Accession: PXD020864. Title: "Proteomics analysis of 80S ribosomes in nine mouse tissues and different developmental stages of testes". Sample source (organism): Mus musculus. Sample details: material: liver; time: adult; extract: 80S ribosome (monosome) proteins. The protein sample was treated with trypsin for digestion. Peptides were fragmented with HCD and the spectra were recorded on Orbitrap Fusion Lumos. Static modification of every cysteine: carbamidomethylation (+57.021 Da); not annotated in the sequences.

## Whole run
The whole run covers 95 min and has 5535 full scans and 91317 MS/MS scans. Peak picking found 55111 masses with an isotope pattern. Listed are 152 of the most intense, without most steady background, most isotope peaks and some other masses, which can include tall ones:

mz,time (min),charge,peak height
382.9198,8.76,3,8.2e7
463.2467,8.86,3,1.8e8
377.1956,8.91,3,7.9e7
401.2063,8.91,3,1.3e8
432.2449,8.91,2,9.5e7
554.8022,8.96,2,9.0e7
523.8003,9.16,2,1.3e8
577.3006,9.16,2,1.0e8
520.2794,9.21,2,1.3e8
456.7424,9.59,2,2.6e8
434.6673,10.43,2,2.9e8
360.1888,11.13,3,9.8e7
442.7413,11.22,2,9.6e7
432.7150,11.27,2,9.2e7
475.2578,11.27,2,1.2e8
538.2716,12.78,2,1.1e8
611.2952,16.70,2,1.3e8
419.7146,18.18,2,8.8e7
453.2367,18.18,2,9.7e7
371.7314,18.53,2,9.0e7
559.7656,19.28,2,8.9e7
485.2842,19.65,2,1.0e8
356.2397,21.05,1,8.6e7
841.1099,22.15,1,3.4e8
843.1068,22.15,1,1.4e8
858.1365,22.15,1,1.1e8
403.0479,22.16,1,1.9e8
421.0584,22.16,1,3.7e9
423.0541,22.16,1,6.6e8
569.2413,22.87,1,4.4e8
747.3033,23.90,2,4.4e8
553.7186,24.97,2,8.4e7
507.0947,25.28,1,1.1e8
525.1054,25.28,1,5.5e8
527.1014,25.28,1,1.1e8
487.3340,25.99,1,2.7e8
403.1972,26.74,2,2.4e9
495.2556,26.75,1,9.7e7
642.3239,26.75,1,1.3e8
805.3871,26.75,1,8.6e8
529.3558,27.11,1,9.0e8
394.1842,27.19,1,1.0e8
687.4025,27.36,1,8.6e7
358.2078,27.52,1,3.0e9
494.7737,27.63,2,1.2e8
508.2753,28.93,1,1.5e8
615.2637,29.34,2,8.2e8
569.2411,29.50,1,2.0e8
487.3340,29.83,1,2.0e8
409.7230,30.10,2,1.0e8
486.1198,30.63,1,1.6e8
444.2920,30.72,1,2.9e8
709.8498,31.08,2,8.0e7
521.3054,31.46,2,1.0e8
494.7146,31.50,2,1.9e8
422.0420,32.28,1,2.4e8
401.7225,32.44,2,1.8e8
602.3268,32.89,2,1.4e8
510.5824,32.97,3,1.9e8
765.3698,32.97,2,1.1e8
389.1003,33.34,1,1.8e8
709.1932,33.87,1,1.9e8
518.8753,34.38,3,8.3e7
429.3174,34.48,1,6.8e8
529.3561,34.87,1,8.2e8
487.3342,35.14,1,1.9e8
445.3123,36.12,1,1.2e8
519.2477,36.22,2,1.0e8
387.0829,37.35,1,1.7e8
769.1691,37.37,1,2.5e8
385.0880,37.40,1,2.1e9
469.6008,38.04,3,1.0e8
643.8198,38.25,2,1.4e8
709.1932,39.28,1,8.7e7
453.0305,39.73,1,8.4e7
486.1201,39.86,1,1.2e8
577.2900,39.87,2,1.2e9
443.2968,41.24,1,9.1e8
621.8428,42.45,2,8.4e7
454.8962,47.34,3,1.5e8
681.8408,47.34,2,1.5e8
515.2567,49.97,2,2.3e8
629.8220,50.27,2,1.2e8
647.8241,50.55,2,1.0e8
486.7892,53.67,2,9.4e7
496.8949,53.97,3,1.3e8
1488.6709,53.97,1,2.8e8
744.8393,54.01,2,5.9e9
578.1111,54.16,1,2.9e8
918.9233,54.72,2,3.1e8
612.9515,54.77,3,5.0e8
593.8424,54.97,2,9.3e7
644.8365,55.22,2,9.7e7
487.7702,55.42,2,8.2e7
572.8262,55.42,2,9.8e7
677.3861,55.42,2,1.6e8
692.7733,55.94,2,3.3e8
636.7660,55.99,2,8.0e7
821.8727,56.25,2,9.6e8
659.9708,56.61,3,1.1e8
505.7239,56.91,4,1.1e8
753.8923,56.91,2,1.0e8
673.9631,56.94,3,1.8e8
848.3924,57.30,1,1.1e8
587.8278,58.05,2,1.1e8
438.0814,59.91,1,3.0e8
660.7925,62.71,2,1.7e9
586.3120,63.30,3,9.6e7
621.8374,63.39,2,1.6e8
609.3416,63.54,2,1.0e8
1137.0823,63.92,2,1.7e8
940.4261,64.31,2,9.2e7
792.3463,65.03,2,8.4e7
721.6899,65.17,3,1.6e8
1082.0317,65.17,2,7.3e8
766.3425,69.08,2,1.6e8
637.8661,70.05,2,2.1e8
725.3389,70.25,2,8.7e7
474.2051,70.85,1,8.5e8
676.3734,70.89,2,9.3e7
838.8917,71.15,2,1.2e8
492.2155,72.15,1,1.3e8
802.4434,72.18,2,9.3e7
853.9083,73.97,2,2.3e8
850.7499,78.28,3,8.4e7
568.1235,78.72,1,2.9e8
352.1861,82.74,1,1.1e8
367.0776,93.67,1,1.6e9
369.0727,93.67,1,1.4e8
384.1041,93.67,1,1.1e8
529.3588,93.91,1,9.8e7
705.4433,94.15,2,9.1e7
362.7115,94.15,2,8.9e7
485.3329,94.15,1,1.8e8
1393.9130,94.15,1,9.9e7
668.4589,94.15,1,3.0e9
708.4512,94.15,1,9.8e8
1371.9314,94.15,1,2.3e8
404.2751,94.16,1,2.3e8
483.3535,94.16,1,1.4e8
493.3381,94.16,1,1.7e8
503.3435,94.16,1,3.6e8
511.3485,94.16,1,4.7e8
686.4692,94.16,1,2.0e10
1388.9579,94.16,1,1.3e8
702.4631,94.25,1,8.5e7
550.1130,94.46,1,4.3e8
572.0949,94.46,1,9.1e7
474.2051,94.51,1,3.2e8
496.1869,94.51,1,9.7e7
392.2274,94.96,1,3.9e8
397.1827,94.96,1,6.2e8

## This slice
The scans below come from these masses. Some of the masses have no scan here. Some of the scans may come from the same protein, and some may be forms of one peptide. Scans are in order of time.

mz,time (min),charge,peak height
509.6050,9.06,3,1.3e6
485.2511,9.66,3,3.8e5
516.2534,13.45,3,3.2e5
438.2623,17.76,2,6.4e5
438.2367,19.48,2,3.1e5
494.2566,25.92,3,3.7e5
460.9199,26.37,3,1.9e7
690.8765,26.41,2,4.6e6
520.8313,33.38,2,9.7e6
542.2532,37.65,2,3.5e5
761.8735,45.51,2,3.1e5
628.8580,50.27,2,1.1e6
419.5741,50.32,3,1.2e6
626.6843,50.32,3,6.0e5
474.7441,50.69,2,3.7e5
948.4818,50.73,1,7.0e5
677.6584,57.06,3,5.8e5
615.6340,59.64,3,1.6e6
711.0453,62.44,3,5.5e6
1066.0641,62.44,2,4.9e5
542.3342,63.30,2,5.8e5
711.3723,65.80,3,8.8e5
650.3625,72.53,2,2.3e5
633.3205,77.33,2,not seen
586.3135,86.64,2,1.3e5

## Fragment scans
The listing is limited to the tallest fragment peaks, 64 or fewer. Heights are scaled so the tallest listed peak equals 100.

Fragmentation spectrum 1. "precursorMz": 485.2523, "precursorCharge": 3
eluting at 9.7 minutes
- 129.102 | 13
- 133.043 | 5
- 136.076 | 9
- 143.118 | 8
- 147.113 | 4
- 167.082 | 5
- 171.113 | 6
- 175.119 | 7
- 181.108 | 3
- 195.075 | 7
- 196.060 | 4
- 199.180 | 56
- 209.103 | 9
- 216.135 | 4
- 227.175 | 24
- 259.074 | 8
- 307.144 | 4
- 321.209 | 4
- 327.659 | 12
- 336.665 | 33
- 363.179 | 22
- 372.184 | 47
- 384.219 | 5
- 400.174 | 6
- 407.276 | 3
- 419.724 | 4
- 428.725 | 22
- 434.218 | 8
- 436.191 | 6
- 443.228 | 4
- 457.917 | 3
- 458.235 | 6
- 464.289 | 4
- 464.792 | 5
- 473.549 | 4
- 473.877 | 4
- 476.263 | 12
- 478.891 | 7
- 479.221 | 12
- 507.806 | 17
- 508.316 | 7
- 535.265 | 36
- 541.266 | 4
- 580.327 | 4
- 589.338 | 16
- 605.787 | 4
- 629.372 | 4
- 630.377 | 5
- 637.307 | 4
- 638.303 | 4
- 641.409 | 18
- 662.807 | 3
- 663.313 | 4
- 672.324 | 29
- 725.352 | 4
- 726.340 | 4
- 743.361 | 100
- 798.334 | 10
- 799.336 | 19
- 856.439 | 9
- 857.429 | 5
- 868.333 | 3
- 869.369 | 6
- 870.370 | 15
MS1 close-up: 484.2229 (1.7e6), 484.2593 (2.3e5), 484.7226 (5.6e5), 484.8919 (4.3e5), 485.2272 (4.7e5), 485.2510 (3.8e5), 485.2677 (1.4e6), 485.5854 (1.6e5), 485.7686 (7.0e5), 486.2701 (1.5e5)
Fragment assignments: y1 at 175.12 | y6 at 641.41 | y6++ at 321.21 | y9++ at 464.29 | y10++ at 507.81 | y11++ at 589.34 | y11-H2O++ at 580.33 | b2-H2O at 259.07 | imm. Y at 136.08 | y9++ M+1 at 464.79
Peptide candidates:
  EM(+15.99)YSASKPLKGAR (90%)
From: Adenosylhomocysteinase (Ahcy, P50247)
Likely co-fragmented peptide: IIAHTQMR (2+, m/z 485.27): b2 at 227.18 | y3 at 434.22 | y4 at 535.27 | y5 at 672.32 | y6 at 743.36

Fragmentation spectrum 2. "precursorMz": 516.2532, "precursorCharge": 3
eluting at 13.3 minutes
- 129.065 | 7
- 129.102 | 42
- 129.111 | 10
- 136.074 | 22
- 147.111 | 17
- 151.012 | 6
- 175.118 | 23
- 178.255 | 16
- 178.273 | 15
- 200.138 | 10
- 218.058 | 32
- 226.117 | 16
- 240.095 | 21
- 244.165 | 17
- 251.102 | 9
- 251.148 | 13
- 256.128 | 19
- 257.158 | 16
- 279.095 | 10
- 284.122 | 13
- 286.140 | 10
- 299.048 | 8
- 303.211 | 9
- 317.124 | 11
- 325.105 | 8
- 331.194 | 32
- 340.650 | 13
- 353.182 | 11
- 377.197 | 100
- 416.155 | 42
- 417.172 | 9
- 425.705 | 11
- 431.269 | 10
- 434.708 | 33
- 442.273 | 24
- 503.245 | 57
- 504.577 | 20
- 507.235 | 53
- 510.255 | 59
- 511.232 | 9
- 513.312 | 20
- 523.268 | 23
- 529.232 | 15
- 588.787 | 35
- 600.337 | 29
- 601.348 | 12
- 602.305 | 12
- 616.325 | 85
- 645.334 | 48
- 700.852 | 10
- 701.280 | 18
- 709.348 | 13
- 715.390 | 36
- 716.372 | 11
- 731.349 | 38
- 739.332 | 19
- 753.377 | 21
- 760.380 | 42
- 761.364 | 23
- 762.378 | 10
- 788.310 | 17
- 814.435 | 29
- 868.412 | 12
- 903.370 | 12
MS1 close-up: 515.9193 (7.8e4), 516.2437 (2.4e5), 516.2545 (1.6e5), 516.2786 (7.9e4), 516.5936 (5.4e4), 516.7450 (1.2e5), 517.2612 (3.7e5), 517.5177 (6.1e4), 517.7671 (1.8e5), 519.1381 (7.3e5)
Fragment assignments: y1 at 175.12 | y4 at 513.31 | y5 at 600.34 | y6 at 760.38 | y12++ at 709.35 | b2 at 257.16
Peptide candidates:
  QKDQNTACSPLQR picked at isotope +1 (80%)
From: Dihydropyrimidine dehydrogenase [NADP(+)] (Dpyd, Q8CHR6), if the peptide is right

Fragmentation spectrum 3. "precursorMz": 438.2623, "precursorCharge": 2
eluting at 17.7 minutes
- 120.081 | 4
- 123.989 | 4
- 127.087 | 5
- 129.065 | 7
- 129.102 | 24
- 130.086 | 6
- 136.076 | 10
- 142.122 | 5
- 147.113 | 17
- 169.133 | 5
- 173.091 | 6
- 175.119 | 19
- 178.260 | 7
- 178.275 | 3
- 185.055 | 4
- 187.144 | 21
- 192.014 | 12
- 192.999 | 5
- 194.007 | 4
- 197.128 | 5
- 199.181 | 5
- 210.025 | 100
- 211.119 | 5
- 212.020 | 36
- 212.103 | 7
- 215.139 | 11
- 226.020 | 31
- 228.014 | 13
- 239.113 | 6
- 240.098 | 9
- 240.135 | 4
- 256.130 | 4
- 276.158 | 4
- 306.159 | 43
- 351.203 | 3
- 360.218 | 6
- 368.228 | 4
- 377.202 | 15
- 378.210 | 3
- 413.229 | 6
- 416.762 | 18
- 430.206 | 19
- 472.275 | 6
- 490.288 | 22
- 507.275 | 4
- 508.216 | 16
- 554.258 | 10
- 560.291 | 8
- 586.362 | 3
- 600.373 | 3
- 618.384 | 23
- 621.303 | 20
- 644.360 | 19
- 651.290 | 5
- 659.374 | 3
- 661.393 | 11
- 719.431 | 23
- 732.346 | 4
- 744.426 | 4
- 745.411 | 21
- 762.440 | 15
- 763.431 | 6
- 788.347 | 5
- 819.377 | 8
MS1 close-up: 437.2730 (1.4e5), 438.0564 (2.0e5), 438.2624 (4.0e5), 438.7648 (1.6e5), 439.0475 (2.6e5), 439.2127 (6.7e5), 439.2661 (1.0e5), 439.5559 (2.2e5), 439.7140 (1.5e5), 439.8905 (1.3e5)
Fragment assignments: y1 at 147.11 | y2 at 276.16 | y3 at 377.20 | y4 at 490.29 | y5 at 661.39 | y6 at 762.44 | b2 at 215.14 | b5 at 600.37 | y1-H2O at 129.10 | y1-NH3 at 130.09 | y4-H2O at 472.28 | y5-NH3 at 644.36 | y6-H2O at 744.43 | y6-NH3 at 745.41 | b2-H2O at 197.13 | b3-H2O at 368.23 | a2 at 187.14
Peptide candidates:
  LTK(+43.01)LTEK (80%)
  (+43.01)-LTKLTEK (10%)
From: Adenosylhomocysteinase (Ahcy, P50247)

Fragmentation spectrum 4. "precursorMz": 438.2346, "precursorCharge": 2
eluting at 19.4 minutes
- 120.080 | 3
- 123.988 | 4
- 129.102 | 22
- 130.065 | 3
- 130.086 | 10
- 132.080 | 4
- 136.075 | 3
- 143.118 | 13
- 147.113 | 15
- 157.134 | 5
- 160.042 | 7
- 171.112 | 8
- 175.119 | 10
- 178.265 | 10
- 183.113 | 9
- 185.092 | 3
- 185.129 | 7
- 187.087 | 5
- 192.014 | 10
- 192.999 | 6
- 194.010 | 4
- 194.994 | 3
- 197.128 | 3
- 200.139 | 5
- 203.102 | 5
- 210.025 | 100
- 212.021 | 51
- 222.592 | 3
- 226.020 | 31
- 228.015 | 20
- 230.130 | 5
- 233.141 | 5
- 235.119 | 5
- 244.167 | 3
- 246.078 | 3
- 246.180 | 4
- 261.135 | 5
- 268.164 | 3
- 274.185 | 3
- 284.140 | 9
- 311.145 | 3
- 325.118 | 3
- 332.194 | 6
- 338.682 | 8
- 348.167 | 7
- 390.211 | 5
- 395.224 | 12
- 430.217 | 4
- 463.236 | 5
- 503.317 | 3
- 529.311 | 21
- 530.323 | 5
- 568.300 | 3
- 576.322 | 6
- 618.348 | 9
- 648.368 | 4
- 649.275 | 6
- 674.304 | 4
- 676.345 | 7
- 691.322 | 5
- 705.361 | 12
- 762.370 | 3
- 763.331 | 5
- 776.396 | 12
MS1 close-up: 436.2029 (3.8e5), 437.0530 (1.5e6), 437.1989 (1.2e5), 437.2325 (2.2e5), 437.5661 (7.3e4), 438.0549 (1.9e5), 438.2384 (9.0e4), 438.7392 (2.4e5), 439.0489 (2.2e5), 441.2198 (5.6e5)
Fragment assignments: y1 at 147.11 | y3 at 332.19 | y4 at 463.24 | y5 at 576.32 | y6 at 705.36 | y7 at 776.40 | b2 at 171.11 | y1-H2O at 129.10 | y1-NH3 at 130.09 | b4-H2O at 395.22 | a2 at 143.12
Peptide candidates:
  VAELMGQK (99%)
From: Dihydropyrimidine dehydrogenase [NADP(+)] (Dpyd, Q8CHR6)

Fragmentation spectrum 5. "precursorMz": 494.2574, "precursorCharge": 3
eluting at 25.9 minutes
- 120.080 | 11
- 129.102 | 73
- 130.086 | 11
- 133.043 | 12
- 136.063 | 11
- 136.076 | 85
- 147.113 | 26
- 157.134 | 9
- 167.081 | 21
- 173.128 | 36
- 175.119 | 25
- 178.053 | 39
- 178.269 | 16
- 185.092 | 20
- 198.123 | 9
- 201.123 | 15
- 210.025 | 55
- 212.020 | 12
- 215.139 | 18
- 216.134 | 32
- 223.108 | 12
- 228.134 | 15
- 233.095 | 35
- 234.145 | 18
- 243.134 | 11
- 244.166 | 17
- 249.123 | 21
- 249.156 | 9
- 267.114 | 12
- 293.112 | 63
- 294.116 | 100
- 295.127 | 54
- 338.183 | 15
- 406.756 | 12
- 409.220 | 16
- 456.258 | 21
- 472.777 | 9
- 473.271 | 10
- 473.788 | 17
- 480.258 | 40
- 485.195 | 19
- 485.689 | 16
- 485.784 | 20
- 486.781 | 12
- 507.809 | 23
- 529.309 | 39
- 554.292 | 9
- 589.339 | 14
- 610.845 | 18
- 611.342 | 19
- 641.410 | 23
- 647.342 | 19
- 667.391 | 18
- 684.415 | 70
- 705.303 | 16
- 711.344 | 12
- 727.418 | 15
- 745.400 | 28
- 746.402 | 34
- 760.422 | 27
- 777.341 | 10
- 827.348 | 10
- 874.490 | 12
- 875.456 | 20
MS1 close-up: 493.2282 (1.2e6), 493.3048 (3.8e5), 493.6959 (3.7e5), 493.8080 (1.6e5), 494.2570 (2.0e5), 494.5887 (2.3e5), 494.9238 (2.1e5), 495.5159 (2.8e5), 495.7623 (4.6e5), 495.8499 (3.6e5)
Fragment assignments: y1 at 175.12 | y6 at 684.42 | y7++ at 406.76 | y9++ at 485.78 | y10++ at 529.31 | y11++ at 610.85 | y6-NH3 at 667.39 | a2 at 233.10 | imm. Y at 136.08 | y11++ M+1 at 611.34
Peptide candidates:
  EMYSASKPLK(+43.01)GAR (75%)
  EMYSASK(+43.01)PLKGAR (10%)
From: Adenosylhomocysteinase (Ahcy, P50247)

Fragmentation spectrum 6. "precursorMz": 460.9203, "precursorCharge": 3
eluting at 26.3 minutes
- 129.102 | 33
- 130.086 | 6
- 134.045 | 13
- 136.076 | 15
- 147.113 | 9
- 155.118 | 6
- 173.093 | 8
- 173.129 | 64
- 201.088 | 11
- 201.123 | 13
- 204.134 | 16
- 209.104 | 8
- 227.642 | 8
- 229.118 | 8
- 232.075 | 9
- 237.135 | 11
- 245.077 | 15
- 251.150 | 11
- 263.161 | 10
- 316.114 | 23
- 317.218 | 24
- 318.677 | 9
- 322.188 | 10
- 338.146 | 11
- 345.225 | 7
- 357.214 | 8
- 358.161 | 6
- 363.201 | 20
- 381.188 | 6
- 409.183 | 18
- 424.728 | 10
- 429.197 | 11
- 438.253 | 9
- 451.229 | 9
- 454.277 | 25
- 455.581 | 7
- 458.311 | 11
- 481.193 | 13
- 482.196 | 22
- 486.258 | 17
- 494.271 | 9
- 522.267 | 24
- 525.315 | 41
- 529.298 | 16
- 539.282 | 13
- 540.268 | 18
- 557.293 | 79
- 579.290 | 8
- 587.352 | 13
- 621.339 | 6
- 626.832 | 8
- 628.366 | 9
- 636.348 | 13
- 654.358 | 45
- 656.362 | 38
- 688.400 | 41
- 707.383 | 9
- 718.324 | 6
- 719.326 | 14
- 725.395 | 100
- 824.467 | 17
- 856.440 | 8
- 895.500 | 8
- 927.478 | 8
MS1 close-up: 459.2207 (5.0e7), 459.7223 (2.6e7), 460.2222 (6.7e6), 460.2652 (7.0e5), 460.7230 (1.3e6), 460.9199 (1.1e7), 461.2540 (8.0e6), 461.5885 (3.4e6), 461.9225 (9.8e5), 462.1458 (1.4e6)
Fragment assignments: y1 at 147.11 | y2 at 204.13 | y3 at 317.22 | y4 at 454.28 | y4++ at 227.64 | y5 at 525.32 | y5++ at 263.16 | y6 at 654.36 | y7 at 725.40 | y7++ at 363.20 | y8 at 824.47 | y9 at 895.50 | y12++ at 626.83 | b3 at 357.21 | b4 at 486.26 | b5 at 557.29 | b6 at 656.36 | b8 at 856.44 | b9 at 927.48 | y1-H2O at 129.10 | y1-NH3 at 130.09 | y6-H2O at 636.35 | y6-H2O++ at 318.68 | y7-H2O at 707.38 | b5-H2O at 539.28 | b5-NH3 at 540.27 | a5 at 529.30 | a6 at 628.37 | int EA-CO at 173.09 | int EA at 201.09 | int LD-CO at 201.12 | int AH at 209.10 | int LD at 229.12 | int DE at 245.08 | int HL at 251.15 | int DEA at 316.11 | int AHL at 322.19 | int EAH at 338.15 | int LDE at 358.16 | int AEAH at 409.18 | int LDEA at 429.20 | int EAHL at 451.23
Peptide candidates:
  KLDEAVAEAHLGK (99%)
From: Adenosylhomocysteinase (Ahcy, P50247)

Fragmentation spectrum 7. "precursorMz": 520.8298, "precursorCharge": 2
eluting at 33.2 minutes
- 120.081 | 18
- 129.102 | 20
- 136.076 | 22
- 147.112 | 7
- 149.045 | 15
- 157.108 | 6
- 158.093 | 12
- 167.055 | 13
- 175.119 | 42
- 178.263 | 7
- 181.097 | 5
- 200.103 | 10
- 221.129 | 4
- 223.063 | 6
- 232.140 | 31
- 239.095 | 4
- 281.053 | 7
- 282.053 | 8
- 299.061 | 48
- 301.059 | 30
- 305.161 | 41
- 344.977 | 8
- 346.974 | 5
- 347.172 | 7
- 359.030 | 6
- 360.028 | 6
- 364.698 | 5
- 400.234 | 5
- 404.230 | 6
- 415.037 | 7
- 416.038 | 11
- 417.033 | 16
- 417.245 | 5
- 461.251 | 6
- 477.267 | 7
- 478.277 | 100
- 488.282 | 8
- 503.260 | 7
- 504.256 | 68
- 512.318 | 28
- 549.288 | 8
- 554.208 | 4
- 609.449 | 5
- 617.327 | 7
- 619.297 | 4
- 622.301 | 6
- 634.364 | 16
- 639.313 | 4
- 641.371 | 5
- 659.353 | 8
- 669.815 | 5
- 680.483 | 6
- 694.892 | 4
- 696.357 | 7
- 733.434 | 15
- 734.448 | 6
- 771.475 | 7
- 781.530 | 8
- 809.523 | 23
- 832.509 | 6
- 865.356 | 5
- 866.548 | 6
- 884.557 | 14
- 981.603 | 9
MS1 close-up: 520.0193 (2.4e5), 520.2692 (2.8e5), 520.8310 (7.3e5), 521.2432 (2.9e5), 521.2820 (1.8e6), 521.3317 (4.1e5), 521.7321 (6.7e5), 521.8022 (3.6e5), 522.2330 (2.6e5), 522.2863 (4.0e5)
Fragment assignments: y1 at 175.12 | y2 at 232.14 | y7 at 771.48 | y8 at 884.56 | b5 at 609.45 | b6 at 680.48 | b7 at 809.52 | b8 at 866.55 | y1-H2O at 157.11 | y1-NH3 at 158.09 | a7 at 781.53 | prec-NH3++ at 512.32
Peptide candidates:
  RIILLAEGR (99%)
From: Adenosylhomocysteinase (Ahcy, P50247)

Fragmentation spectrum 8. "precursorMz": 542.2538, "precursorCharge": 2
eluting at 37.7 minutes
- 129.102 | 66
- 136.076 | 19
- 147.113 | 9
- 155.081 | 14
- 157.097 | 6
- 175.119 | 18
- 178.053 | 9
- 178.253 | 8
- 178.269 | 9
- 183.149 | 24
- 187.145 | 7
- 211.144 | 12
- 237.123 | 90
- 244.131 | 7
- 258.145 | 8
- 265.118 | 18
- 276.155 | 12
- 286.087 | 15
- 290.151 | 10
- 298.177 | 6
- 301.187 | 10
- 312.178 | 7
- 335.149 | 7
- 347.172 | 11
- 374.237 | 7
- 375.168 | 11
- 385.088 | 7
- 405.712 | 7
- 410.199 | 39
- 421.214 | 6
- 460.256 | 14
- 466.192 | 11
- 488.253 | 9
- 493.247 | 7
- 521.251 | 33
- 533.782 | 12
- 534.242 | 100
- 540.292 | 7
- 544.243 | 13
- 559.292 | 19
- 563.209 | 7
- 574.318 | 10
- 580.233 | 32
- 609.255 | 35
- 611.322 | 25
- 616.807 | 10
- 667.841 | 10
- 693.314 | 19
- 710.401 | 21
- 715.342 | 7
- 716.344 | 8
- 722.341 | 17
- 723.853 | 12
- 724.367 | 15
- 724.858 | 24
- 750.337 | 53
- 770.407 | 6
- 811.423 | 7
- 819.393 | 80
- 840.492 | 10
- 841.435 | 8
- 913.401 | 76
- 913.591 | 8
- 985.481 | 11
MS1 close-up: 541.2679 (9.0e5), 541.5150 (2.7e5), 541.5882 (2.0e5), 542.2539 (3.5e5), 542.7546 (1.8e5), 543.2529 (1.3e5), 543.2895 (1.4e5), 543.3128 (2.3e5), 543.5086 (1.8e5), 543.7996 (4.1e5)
Fragment assignments: y1 at 147.11 | y2 at 276.16 | y5 at 609.26 | y6 at 722.34 | y7 at 819.39 | y7++ at 410.20 | b2 at 265.12 | y1-H2O at 129.10 | y2-H2O at 258.15 | a2 at 237.12 | int PIS at 298.18 | int PISMD at 544.24 | imm. Y at 136.08
Peptide candidates:
  TYPISMDEK (99%)
From: Apolipoprotein C-II (Apoc2, Q05020)

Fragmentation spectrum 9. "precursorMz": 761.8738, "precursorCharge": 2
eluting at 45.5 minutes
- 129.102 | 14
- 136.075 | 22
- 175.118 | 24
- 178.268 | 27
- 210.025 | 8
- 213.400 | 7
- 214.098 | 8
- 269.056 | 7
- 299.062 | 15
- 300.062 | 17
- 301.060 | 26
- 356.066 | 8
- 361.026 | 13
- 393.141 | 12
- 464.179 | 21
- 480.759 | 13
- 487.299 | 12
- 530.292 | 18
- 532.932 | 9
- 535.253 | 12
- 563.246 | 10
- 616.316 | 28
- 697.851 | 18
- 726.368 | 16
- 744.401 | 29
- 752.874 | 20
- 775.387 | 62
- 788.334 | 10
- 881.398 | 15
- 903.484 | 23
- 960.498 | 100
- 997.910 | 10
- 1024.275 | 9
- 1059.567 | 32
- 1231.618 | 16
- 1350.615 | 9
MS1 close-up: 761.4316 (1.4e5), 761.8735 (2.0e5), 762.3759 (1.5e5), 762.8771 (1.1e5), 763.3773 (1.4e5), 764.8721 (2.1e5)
Fragment assignments: y1 at 175.12 | y4 at 487.30 | y7 at 775.39 | y8 at 903.48 | y9 at 960.50 | y9++ at 480.76 | y10 at 1059.57 | y10++ at 530.29 | y12 at 1231.62 | y12++ at 616.32 | y13++ at 697.85 | y14++ at 726.37 | b5 at 464.18 | b6 at 563.25 | a6 at 535.25 | prec-H2O++ at 752.87 | int GYGD at 393.14 | imm. Y at 136.08
Peptide candidates:
  AGYGDVGKGCAQALR (99%)
From: Adenosylhomocysteinase (Ahcy, P50247)

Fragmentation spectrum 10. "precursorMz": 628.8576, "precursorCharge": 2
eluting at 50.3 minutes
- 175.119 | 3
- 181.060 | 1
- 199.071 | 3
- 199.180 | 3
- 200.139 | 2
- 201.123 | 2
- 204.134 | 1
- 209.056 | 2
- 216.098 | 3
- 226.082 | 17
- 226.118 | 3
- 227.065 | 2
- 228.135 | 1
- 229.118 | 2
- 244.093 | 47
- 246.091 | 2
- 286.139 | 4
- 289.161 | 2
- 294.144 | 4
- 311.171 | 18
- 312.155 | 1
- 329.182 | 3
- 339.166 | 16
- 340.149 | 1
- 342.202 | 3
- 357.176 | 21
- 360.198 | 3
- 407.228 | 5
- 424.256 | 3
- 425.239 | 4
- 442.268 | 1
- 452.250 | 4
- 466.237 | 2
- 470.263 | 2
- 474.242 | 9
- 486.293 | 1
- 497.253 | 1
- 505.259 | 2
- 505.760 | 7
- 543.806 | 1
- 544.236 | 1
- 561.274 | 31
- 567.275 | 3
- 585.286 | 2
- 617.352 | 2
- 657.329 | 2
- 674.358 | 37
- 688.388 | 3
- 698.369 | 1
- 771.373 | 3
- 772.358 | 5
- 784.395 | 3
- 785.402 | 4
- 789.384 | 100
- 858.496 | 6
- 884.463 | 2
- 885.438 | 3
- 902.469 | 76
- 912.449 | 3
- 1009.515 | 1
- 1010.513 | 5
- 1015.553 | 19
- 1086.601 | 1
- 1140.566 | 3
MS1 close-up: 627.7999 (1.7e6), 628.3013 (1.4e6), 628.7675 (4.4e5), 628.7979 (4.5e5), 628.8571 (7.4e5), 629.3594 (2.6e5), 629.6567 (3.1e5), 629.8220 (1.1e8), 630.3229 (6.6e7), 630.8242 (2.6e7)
Fragment assignments: y5 at 617.35 | y6 at 688.39 | y8 at 858.50 | y9++ at 486.29 | y10 at 1086.60 | y10++ at 543.81 | b3 at 286.14
Peptide candidates:
  VADIGLAAWGRK (90%)
From: Adenosylhomocysteinase (Ahcy, P50247)
Likely co-fragmented peptide: ENIIDLSNANR (2+, m/z 629.82): y1 at 175.12 | b2 at 244.09 | y2 at 289.16 | b3 at 357.18 | y3 at 360.20 | b4 at 470.26 | y4 at 474.24 | y5 at 561.27 | b5 at 585.29 | y6 at 674.36 | b6 at 698.37 | b7 at 785.40 | y7 at 789.38 | y8 at 902.47 | y9 at 1015.55

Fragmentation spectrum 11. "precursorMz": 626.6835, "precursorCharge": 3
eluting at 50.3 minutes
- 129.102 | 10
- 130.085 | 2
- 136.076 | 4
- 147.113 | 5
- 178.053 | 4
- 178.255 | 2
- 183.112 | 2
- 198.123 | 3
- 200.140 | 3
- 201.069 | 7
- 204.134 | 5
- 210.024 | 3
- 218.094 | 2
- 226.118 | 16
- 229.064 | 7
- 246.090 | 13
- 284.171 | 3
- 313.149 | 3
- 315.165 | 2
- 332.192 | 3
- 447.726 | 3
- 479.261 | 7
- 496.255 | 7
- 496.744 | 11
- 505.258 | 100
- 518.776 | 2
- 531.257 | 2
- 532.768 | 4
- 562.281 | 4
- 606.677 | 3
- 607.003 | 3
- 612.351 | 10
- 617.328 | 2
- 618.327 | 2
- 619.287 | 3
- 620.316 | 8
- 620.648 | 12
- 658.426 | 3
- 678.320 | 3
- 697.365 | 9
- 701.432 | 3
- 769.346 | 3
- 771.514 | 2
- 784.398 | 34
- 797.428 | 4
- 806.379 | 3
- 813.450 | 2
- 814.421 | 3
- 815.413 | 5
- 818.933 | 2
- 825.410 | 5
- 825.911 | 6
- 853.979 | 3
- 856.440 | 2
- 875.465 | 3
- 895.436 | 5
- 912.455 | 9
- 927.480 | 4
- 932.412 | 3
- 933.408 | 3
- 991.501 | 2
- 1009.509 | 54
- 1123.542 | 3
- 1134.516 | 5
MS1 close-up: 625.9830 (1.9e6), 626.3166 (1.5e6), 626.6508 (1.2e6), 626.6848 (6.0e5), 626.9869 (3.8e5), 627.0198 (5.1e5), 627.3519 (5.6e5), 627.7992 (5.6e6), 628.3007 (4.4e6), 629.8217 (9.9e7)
Fragment assignments: y1 at 147.11 | y6 at 701.43 | y15++ at 818.93 | y16++ at 875.47 | b8 at 856.44 | b9 at 927.48 | b10++ at 532.77 | y1-H2O at 129.10 | y1-NH3 at 130.09
Peptide candidates:
  KLDEAVAEAHLGK(+43.01)LNVK (15%)
  K(+43.01)LDEAVAEAHLGKLNVK (15%)
From: Adenosylhomocysteinase (Ahcy, P50247), if the peptide is right

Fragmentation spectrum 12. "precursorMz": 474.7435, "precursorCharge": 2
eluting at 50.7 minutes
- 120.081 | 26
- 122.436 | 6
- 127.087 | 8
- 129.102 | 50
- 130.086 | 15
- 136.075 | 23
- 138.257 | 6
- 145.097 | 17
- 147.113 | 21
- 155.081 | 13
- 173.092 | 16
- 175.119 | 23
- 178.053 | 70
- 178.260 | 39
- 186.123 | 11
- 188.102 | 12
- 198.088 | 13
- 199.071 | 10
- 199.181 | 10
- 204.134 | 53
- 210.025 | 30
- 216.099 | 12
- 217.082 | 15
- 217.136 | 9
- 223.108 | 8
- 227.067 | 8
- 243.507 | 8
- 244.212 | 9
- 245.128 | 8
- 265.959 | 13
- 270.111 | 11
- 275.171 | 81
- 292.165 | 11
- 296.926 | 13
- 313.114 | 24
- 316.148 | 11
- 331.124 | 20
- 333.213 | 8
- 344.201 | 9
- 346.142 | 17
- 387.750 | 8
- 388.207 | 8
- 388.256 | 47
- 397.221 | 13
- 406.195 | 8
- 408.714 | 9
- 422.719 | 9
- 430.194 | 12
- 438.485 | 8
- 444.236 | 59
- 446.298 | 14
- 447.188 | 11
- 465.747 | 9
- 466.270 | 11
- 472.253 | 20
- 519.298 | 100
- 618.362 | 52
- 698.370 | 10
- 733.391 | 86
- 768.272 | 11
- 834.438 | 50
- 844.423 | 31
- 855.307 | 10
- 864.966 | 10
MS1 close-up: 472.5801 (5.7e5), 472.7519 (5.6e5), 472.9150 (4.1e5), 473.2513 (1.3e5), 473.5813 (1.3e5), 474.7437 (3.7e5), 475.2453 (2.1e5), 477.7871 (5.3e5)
Fragment assignments: y1 at 147.11 | y2 at 204.13 | y3 at 275.17 | y4 at 388.26 | y5 at 519.30 | y6 at 618.36 | y7 at 733.39 | y8 at 834.44 | b2 at 216.10 | b3 at 331.12 | b4 at 430.19 | y1-H2O at 129.10 | y1-NH3 at 130.09 | y2-H2O at 186.12 | y8-H2O++ at 408.71 | b2-H2O at 198.09 | b3-H2O at 313.11 | a2 at 188.10 | int TD-H2O at 199.07 | int TD at 217.08 | int TDV at 316.15 | int VMI at 344.20 | int DVM at 346.14 | int TDVM at 447.19
Peptide candidates:
  (+43.01)-ATDVMIAGK (85%)
From: Adenosylhomocysteinase (Ahcy, P50247)

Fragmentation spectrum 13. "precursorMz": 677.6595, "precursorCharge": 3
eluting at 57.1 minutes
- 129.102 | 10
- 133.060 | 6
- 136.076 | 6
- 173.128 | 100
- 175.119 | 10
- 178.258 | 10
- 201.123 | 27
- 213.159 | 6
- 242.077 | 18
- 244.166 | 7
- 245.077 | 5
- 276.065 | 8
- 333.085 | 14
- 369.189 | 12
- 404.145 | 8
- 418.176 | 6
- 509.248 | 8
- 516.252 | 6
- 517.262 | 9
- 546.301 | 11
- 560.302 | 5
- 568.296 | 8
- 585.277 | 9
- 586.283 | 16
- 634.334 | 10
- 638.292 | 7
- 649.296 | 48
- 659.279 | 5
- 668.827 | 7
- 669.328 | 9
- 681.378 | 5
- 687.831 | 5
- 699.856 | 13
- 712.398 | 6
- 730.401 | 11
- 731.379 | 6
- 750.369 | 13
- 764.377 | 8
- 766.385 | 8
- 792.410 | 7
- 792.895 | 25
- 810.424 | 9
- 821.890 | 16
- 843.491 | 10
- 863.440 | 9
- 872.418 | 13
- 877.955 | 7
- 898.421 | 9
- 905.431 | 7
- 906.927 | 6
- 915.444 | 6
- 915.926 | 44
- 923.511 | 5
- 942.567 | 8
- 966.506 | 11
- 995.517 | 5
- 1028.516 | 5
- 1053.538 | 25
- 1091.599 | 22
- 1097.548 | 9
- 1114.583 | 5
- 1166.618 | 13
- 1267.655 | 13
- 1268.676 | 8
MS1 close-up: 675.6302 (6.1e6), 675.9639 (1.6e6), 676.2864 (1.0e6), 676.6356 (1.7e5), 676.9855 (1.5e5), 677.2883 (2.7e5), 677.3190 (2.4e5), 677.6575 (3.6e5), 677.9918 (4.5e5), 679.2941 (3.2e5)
Fragment assignments: y1 at 175.12 | y4 at 509.25 | y5 at 638.29 | y6 at 766.39 | y8 at 966.51 | y9 at 1053.54 | y10 at 1166.62 | y11 at 1267.66 | y11++ at 634.33 | y12++ at 699.86 | y13++ at 764.38 | y14++ at 821.89 | y15++ at 872.42 | y16++ at 915.93 | b2 at 201.12 | y16-H2O++ at 906.93 | a2 at 173.13 | int DE at 245.08 | imm. Y at 136.08
Peptide candidates:
  SLSTDEMTLSSLKENGYR (99%)
From: Dihydropyrimidine dehydrogenase [NADP(+)] (Dpyd, Q8CHR6)
Likely co-fragmented peptide: KISSVQSIVPALEIANAHR (3+, m/z 678.39): y5 at 568.30 | y6 at 681.38 | y7 at 810.42 | b8 at 843.49 | y8 at 923.51 | b9 at 942.57 | y10 at 1091.60

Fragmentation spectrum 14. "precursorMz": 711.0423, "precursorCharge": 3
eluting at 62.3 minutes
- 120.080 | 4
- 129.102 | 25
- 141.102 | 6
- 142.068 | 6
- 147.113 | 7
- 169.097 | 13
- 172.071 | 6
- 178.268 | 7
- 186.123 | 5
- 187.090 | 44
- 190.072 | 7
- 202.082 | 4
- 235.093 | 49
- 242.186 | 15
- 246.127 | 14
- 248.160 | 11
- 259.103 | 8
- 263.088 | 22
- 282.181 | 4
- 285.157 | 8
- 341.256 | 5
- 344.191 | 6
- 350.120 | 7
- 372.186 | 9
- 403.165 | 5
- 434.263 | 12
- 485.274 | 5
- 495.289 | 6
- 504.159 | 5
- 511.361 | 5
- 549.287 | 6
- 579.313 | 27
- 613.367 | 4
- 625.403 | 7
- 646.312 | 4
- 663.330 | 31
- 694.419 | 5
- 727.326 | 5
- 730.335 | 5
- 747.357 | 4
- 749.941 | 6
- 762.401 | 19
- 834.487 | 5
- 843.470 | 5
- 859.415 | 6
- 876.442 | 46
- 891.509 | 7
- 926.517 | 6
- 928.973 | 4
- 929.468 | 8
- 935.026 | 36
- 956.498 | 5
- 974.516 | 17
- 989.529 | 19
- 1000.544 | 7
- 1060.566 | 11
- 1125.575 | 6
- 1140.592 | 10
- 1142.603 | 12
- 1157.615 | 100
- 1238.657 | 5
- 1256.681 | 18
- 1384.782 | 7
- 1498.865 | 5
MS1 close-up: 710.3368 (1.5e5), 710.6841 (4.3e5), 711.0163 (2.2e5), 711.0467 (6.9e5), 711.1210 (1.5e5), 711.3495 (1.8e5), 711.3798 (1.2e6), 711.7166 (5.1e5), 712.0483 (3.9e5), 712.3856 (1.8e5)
Fragment assignments: y1 at 147.11 | y2 at 248.16 | y4 at 434.26 | y5 at 549.29 | y6 at 663.33 | y7 at 762.40 | y8 at 876.44 | y9 at 989.53 | y10 at 1060.57 | y11 at 1157.62 | y11++ at 579.31 | y12 at 1256.68 | y13 at 1384.78 | y16++ at 834.49 | y17++ at 891.51 | y18++ at 935.03 | y19++ at 1000.54 | b2 at 263.09 | b3 at 350.12 | b7 at 747.36 | b9 at 974.52 | b11 at 1142.60 | y1-H2O at 129.10 | y8-NH3 at 859.42 | y11-NH3 at 1140.59 | y18-NH3++ at 926.52 | b5-NH3 at 504.16 | b9-H2O at 956.50 | b11-NH3 at 1125.58 | b12-NH3 at 1238.66 | a2 at 235.09 | int PA-CO at 141.10 | int PA at 169.10 | int NG at 172.07 | int SN at 202.08 | int LK at 242.19 | int SNG at 259.10 | int PAI at 282.18 | int NGI at 285.16 | int LKV at 341.26 | int SNGI at 372.19 | int PAINV at 495.29
Peptide candidates:
  MMSNGILKVPAINVNDSVTK (99%)
From: Adenosylhomocysteinase (Ahcy, P50247)

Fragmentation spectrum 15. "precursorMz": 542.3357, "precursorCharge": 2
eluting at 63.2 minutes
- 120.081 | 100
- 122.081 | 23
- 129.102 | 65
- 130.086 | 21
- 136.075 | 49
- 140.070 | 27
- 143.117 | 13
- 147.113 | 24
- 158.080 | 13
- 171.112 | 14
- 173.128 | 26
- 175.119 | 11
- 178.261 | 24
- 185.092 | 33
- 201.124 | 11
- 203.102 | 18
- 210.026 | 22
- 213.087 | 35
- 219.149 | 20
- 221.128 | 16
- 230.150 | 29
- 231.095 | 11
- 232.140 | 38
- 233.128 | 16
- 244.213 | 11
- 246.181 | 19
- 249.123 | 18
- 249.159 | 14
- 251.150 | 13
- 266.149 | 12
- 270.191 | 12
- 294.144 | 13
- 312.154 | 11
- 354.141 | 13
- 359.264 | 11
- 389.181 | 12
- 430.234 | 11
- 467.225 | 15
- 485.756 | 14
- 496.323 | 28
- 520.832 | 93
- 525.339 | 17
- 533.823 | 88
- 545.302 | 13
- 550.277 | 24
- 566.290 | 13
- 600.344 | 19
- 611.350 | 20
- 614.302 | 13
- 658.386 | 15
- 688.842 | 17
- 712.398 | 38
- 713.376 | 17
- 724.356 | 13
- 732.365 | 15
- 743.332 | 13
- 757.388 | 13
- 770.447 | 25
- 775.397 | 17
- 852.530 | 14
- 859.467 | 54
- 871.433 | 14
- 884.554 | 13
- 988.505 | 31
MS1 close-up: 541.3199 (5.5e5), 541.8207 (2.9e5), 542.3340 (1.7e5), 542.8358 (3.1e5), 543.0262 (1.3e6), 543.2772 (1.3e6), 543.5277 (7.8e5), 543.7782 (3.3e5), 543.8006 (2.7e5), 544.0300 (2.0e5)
Fragment assignments: y1 at 175.12 | y2 at 232.14 | y5 at 545.30 | y6 at 658.39 | y8 at 884.55 | b7 at 852.53 | prec-NH3++ at 533.82
Peptide candidates:
  (+43.01)-RIILLAEGR (35%)
From: Adenosylhomocysteinase (Ahcy, P50247), if the peptide is right

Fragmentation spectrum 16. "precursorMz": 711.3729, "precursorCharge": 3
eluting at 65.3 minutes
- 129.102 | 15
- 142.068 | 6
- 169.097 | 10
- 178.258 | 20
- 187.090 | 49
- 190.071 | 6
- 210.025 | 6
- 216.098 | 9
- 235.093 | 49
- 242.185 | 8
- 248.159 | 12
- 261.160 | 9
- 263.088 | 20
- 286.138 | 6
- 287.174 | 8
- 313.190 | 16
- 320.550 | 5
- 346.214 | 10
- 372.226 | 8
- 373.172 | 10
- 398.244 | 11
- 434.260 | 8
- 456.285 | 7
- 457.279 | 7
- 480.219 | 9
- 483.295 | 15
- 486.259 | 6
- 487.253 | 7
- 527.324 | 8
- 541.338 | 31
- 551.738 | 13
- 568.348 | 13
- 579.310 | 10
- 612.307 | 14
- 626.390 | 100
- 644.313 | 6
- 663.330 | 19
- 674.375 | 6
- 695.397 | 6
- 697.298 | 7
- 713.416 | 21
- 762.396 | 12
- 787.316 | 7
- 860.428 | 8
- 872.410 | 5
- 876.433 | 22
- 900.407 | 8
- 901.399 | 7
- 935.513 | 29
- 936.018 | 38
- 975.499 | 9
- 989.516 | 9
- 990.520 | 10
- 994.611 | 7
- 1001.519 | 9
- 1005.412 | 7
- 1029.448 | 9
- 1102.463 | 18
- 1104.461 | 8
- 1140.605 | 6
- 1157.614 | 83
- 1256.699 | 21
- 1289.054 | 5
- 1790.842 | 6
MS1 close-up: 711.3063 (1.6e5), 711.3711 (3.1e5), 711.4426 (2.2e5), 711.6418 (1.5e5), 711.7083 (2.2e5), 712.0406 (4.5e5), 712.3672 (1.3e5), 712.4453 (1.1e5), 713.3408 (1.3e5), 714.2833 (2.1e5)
Relative to scan 14, the neutral mass is about 0.99 Da heavier. Recurring here: scan 14's b2, y2, y4, y6, y7, y9, y11 and y11++. Moved by the same mass, divided by the ion's charge: that scan's b9 to 975.50, y18++ to 935.51.
Fragment assignments: y2 at 248.16 | y4 at 434.26 | y6 at 663.33 | y7 at 762.40 | y9 at 989.52 | y11 at 1157.61 | y11++ at 579.31 | y18++ at 935.51 | b2 at 263.09 | b8 at 876.43 | b9 at 975.50 | y1-H2O at 129.10 | y9-H2O++ at 486.26 | a2 at 235.09 | int N(+0.98)GI at 286.14 | int SN(+0.98)GI at 373.17 | y18++ M+1 at 936.02 | y9 M+1 at 990.52
Peptide candidates:
  MMSN(+0.98)GILKVPAINVNDSVTK (85%)
From: Adenosylhomocysteinase (Ahcy, P50247)

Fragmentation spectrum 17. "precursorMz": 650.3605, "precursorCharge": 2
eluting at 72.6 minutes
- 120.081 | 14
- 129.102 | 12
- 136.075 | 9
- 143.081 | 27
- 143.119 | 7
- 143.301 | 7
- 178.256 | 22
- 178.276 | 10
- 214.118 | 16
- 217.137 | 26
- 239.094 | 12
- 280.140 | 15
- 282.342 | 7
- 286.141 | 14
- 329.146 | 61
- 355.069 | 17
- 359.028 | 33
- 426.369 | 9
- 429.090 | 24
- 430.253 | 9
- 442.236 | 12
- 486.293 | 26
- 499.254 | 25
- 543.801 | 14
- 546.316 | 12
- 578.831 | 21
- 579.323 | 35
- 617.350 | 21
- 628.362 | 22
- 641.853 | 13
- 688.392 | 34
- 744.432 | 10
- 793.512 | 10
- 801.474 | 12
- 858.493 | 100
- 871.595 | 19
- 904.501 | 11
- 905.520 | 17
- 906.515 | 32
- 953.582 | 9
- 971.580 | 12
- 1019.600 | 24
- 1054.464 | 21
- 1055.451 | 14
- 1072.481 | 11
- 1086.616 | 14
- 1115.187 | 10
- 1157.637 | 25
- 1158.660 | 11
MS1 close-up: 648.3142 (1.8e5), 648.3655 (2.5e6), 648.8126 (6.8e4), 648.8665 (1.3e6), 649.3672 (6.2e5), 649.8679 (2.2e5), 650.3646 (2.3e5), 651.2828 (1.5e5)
Against scan 10, this peptide measures about 43.01 Da heavier. Shared peaks include scan 10's y5, y6, y8, y9++, y10 and y10++. Shifted by that mass: that scan's b3 to 329.15.
Fragment assignments: y4 at 546.32 | y5 at 617.35 | y6 at 688.39 | y7 at 801.47 | y8 at 858.49 | y9 at 971.58 | y9++ at 486.29 | y10 at 1086.62 | y10++ at 543.80 | y11 at 1157.64 | y11++ at 579.32 | b1 at 143.08 | b2 at 214.12 | b3 at 329.15 | b4 at 442.24 | b5 at 499.25 | y1-H2O at 129.10 | prec-NH3++ at 641.85 | int DIG at 286.14
Peptide candidates:
  (+43.01)-VADIGLAAWGRK (85%)
From: Adenosylhomocysteinase (Ahcy, P50247)

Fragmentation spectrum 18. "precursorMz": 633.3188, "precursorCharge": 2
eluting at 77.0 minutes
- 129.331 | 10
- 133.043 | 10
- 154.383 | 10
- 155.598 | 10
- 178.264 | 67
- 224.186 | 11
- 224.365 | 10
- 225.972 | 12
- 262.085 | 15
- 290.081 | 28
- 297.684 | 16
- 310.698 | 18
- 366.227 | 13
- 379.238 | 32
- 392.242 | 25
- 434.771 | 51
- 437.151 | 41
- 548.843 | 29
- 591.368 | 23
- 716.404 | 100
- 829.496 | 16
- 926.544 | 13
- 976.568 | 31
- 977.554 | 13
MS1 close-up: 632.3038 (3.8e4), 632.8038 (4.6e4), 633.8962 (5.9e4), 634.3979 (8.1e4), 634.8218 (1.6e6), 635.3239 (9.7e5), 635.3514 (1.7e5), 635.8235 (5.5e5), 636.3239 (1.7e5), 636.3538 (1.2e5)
Fragment assignments: y6 at 716.40 | y7 at 829.50 | y8 at 976.57 | b2 at 290.08 | b3 at 437.15 | a1 at 133.04 | a2 at 262.09
Peptide candidates:
  CEFLPFLSPR (90%)
From: Dihydropyrimidine dehydrogenase [NADP(+)] (Dpyd, Q8CHR6)

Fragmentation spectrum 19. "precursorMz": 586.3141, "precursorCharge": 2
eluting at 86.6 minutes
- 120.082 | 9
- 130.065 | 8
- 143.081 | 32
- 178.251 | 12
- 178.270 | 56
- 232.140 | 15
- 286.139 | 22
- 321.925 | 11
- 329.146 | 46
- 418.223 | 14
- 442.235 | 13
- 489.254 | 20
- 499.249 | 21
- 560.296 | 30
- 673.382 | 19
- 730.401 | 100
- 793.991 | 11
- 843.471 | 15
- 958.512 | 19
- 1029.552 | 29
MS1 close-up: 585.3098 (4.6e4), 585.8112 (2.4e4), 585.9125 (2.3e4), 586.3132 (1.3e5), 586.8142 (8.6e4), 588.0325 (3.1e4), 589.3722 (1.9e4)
Relative to scan 17, this peptide measures about 128.09 Da lighter. Shared peaks include scan 17's b1, b3, b4 and b5. Moved by the same mass: scan 17's y4 to 418.22 (y3 here), y5 to 489.25 (y4 here), y6 to 560.30 (y5 here), y7 to 673.38 (y6 here), y8 to 730.40 (y7 here).
Fragment assignments: y2 at 232.14 | y3 at 418.22 | y4 at 489.25 | y5 at 560.30 | y6 at 673.38 | y7 at 730.40 | y8 at 843.47 | y9 at 958.51 | y10 at 1029.55 | b1 at 143.08 | b3 at 329.15 | b4 at 442.24 | b5 at 499.25 | int DIG at 286.14
Peptide candidates:
  (+43.01)-VADIGLAAWGR (90%)
From: Adenosylhomocysteinase (Ahcy, P50247)

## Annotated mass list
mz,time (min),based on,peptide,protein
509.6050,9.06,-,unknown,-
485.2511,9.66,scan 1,EM(+15.99)YSASKPLKGAR,Ahcy
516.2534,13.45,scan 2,QKDQNTACSPLQR picked at isotope +1 (uncertain),"Dpyd, if the peptide is right"
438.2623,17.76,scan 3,LTK(+43.01)LTEK (site uncertain),Ahcy
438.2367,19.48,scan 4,VAELMGQK,Dpyd
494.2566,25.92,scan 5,EMYSASKPLK(+43.01)GAR (site uncertain),Ahcy
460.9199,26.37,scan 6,KLDEAVAEAHLGK,Ahcy
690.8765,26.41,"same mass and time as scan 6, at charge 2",KLDEAVAEAHLGK,Ahcy
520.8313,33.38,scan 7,RIILLAEGR,Ahcy
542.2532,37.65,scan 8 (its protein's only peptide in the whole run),TYPISMDEK,Apoc2 (rests on one peptide)
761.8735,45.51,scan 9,AGYGDVGKGCAQALR,Ahcy
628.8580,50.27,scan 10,VADIGLAAWGRK,Ahcy
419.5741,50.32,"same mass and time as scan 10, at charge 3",VADIGLAAWGRK,Ahcy
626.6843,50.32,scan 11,KLDEAVAEAHLGK(+43.01)LNVK (only a guess),"Ahcy, if the peptide is right"
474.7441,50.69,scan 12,(+43.01)-ATDVMIAGK,Ahcy
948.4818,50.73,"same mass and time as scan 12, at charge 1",(+43.01)-ATDVMIAGK,Ahcy
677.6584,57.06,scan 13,SLSTDEMTLSSLKENGYR,Dpyd
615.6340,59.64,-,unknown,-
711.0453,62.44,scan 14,MMSNGILKVPAINVNDSVTK,Ahcy
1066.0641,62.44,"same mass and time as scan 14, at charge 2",MMSNGILKVPAINVNDSVTK,Ahcy
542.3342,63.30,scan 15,(+43.01)-RIILLAEGR (only a guess),"Ahcy, if the peptide is right"
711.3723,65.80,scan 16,MMSN(+0.98)GILKVPAINVNDSVTK,Ahcy
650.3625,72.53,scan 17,(+43.01)-VADIGLAAWGRK,Ahcy
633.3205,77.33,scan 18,CEFLPFLSPR,Dpyd
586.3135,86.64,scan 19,(+43.01)-VADIGLAAWGR,Ahcy

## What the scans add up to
- Scans 1, 3, 5, 6, 7, 9, 10, 12, 14, 16, 17 and 19: 9 peptides of Adenosylhomocysteinase (Ahcy, P50247). These scans cover residues 9-20, 37-49, 167-186, 206-214, 219-233, 335-343, 389-401 and 406-412 of its 432 residues. Scans 11 and 15 may belong here too.
- Scans 4, 13 and 18: 3 peptides of Dihydropyrimidine dehydrogenase [NADP(+)] (Dpyd, Q8CHR6). These scans cover residues 260-277, 385-394 and 868-875 of its 1025 residues. Scan 2 may belong here too.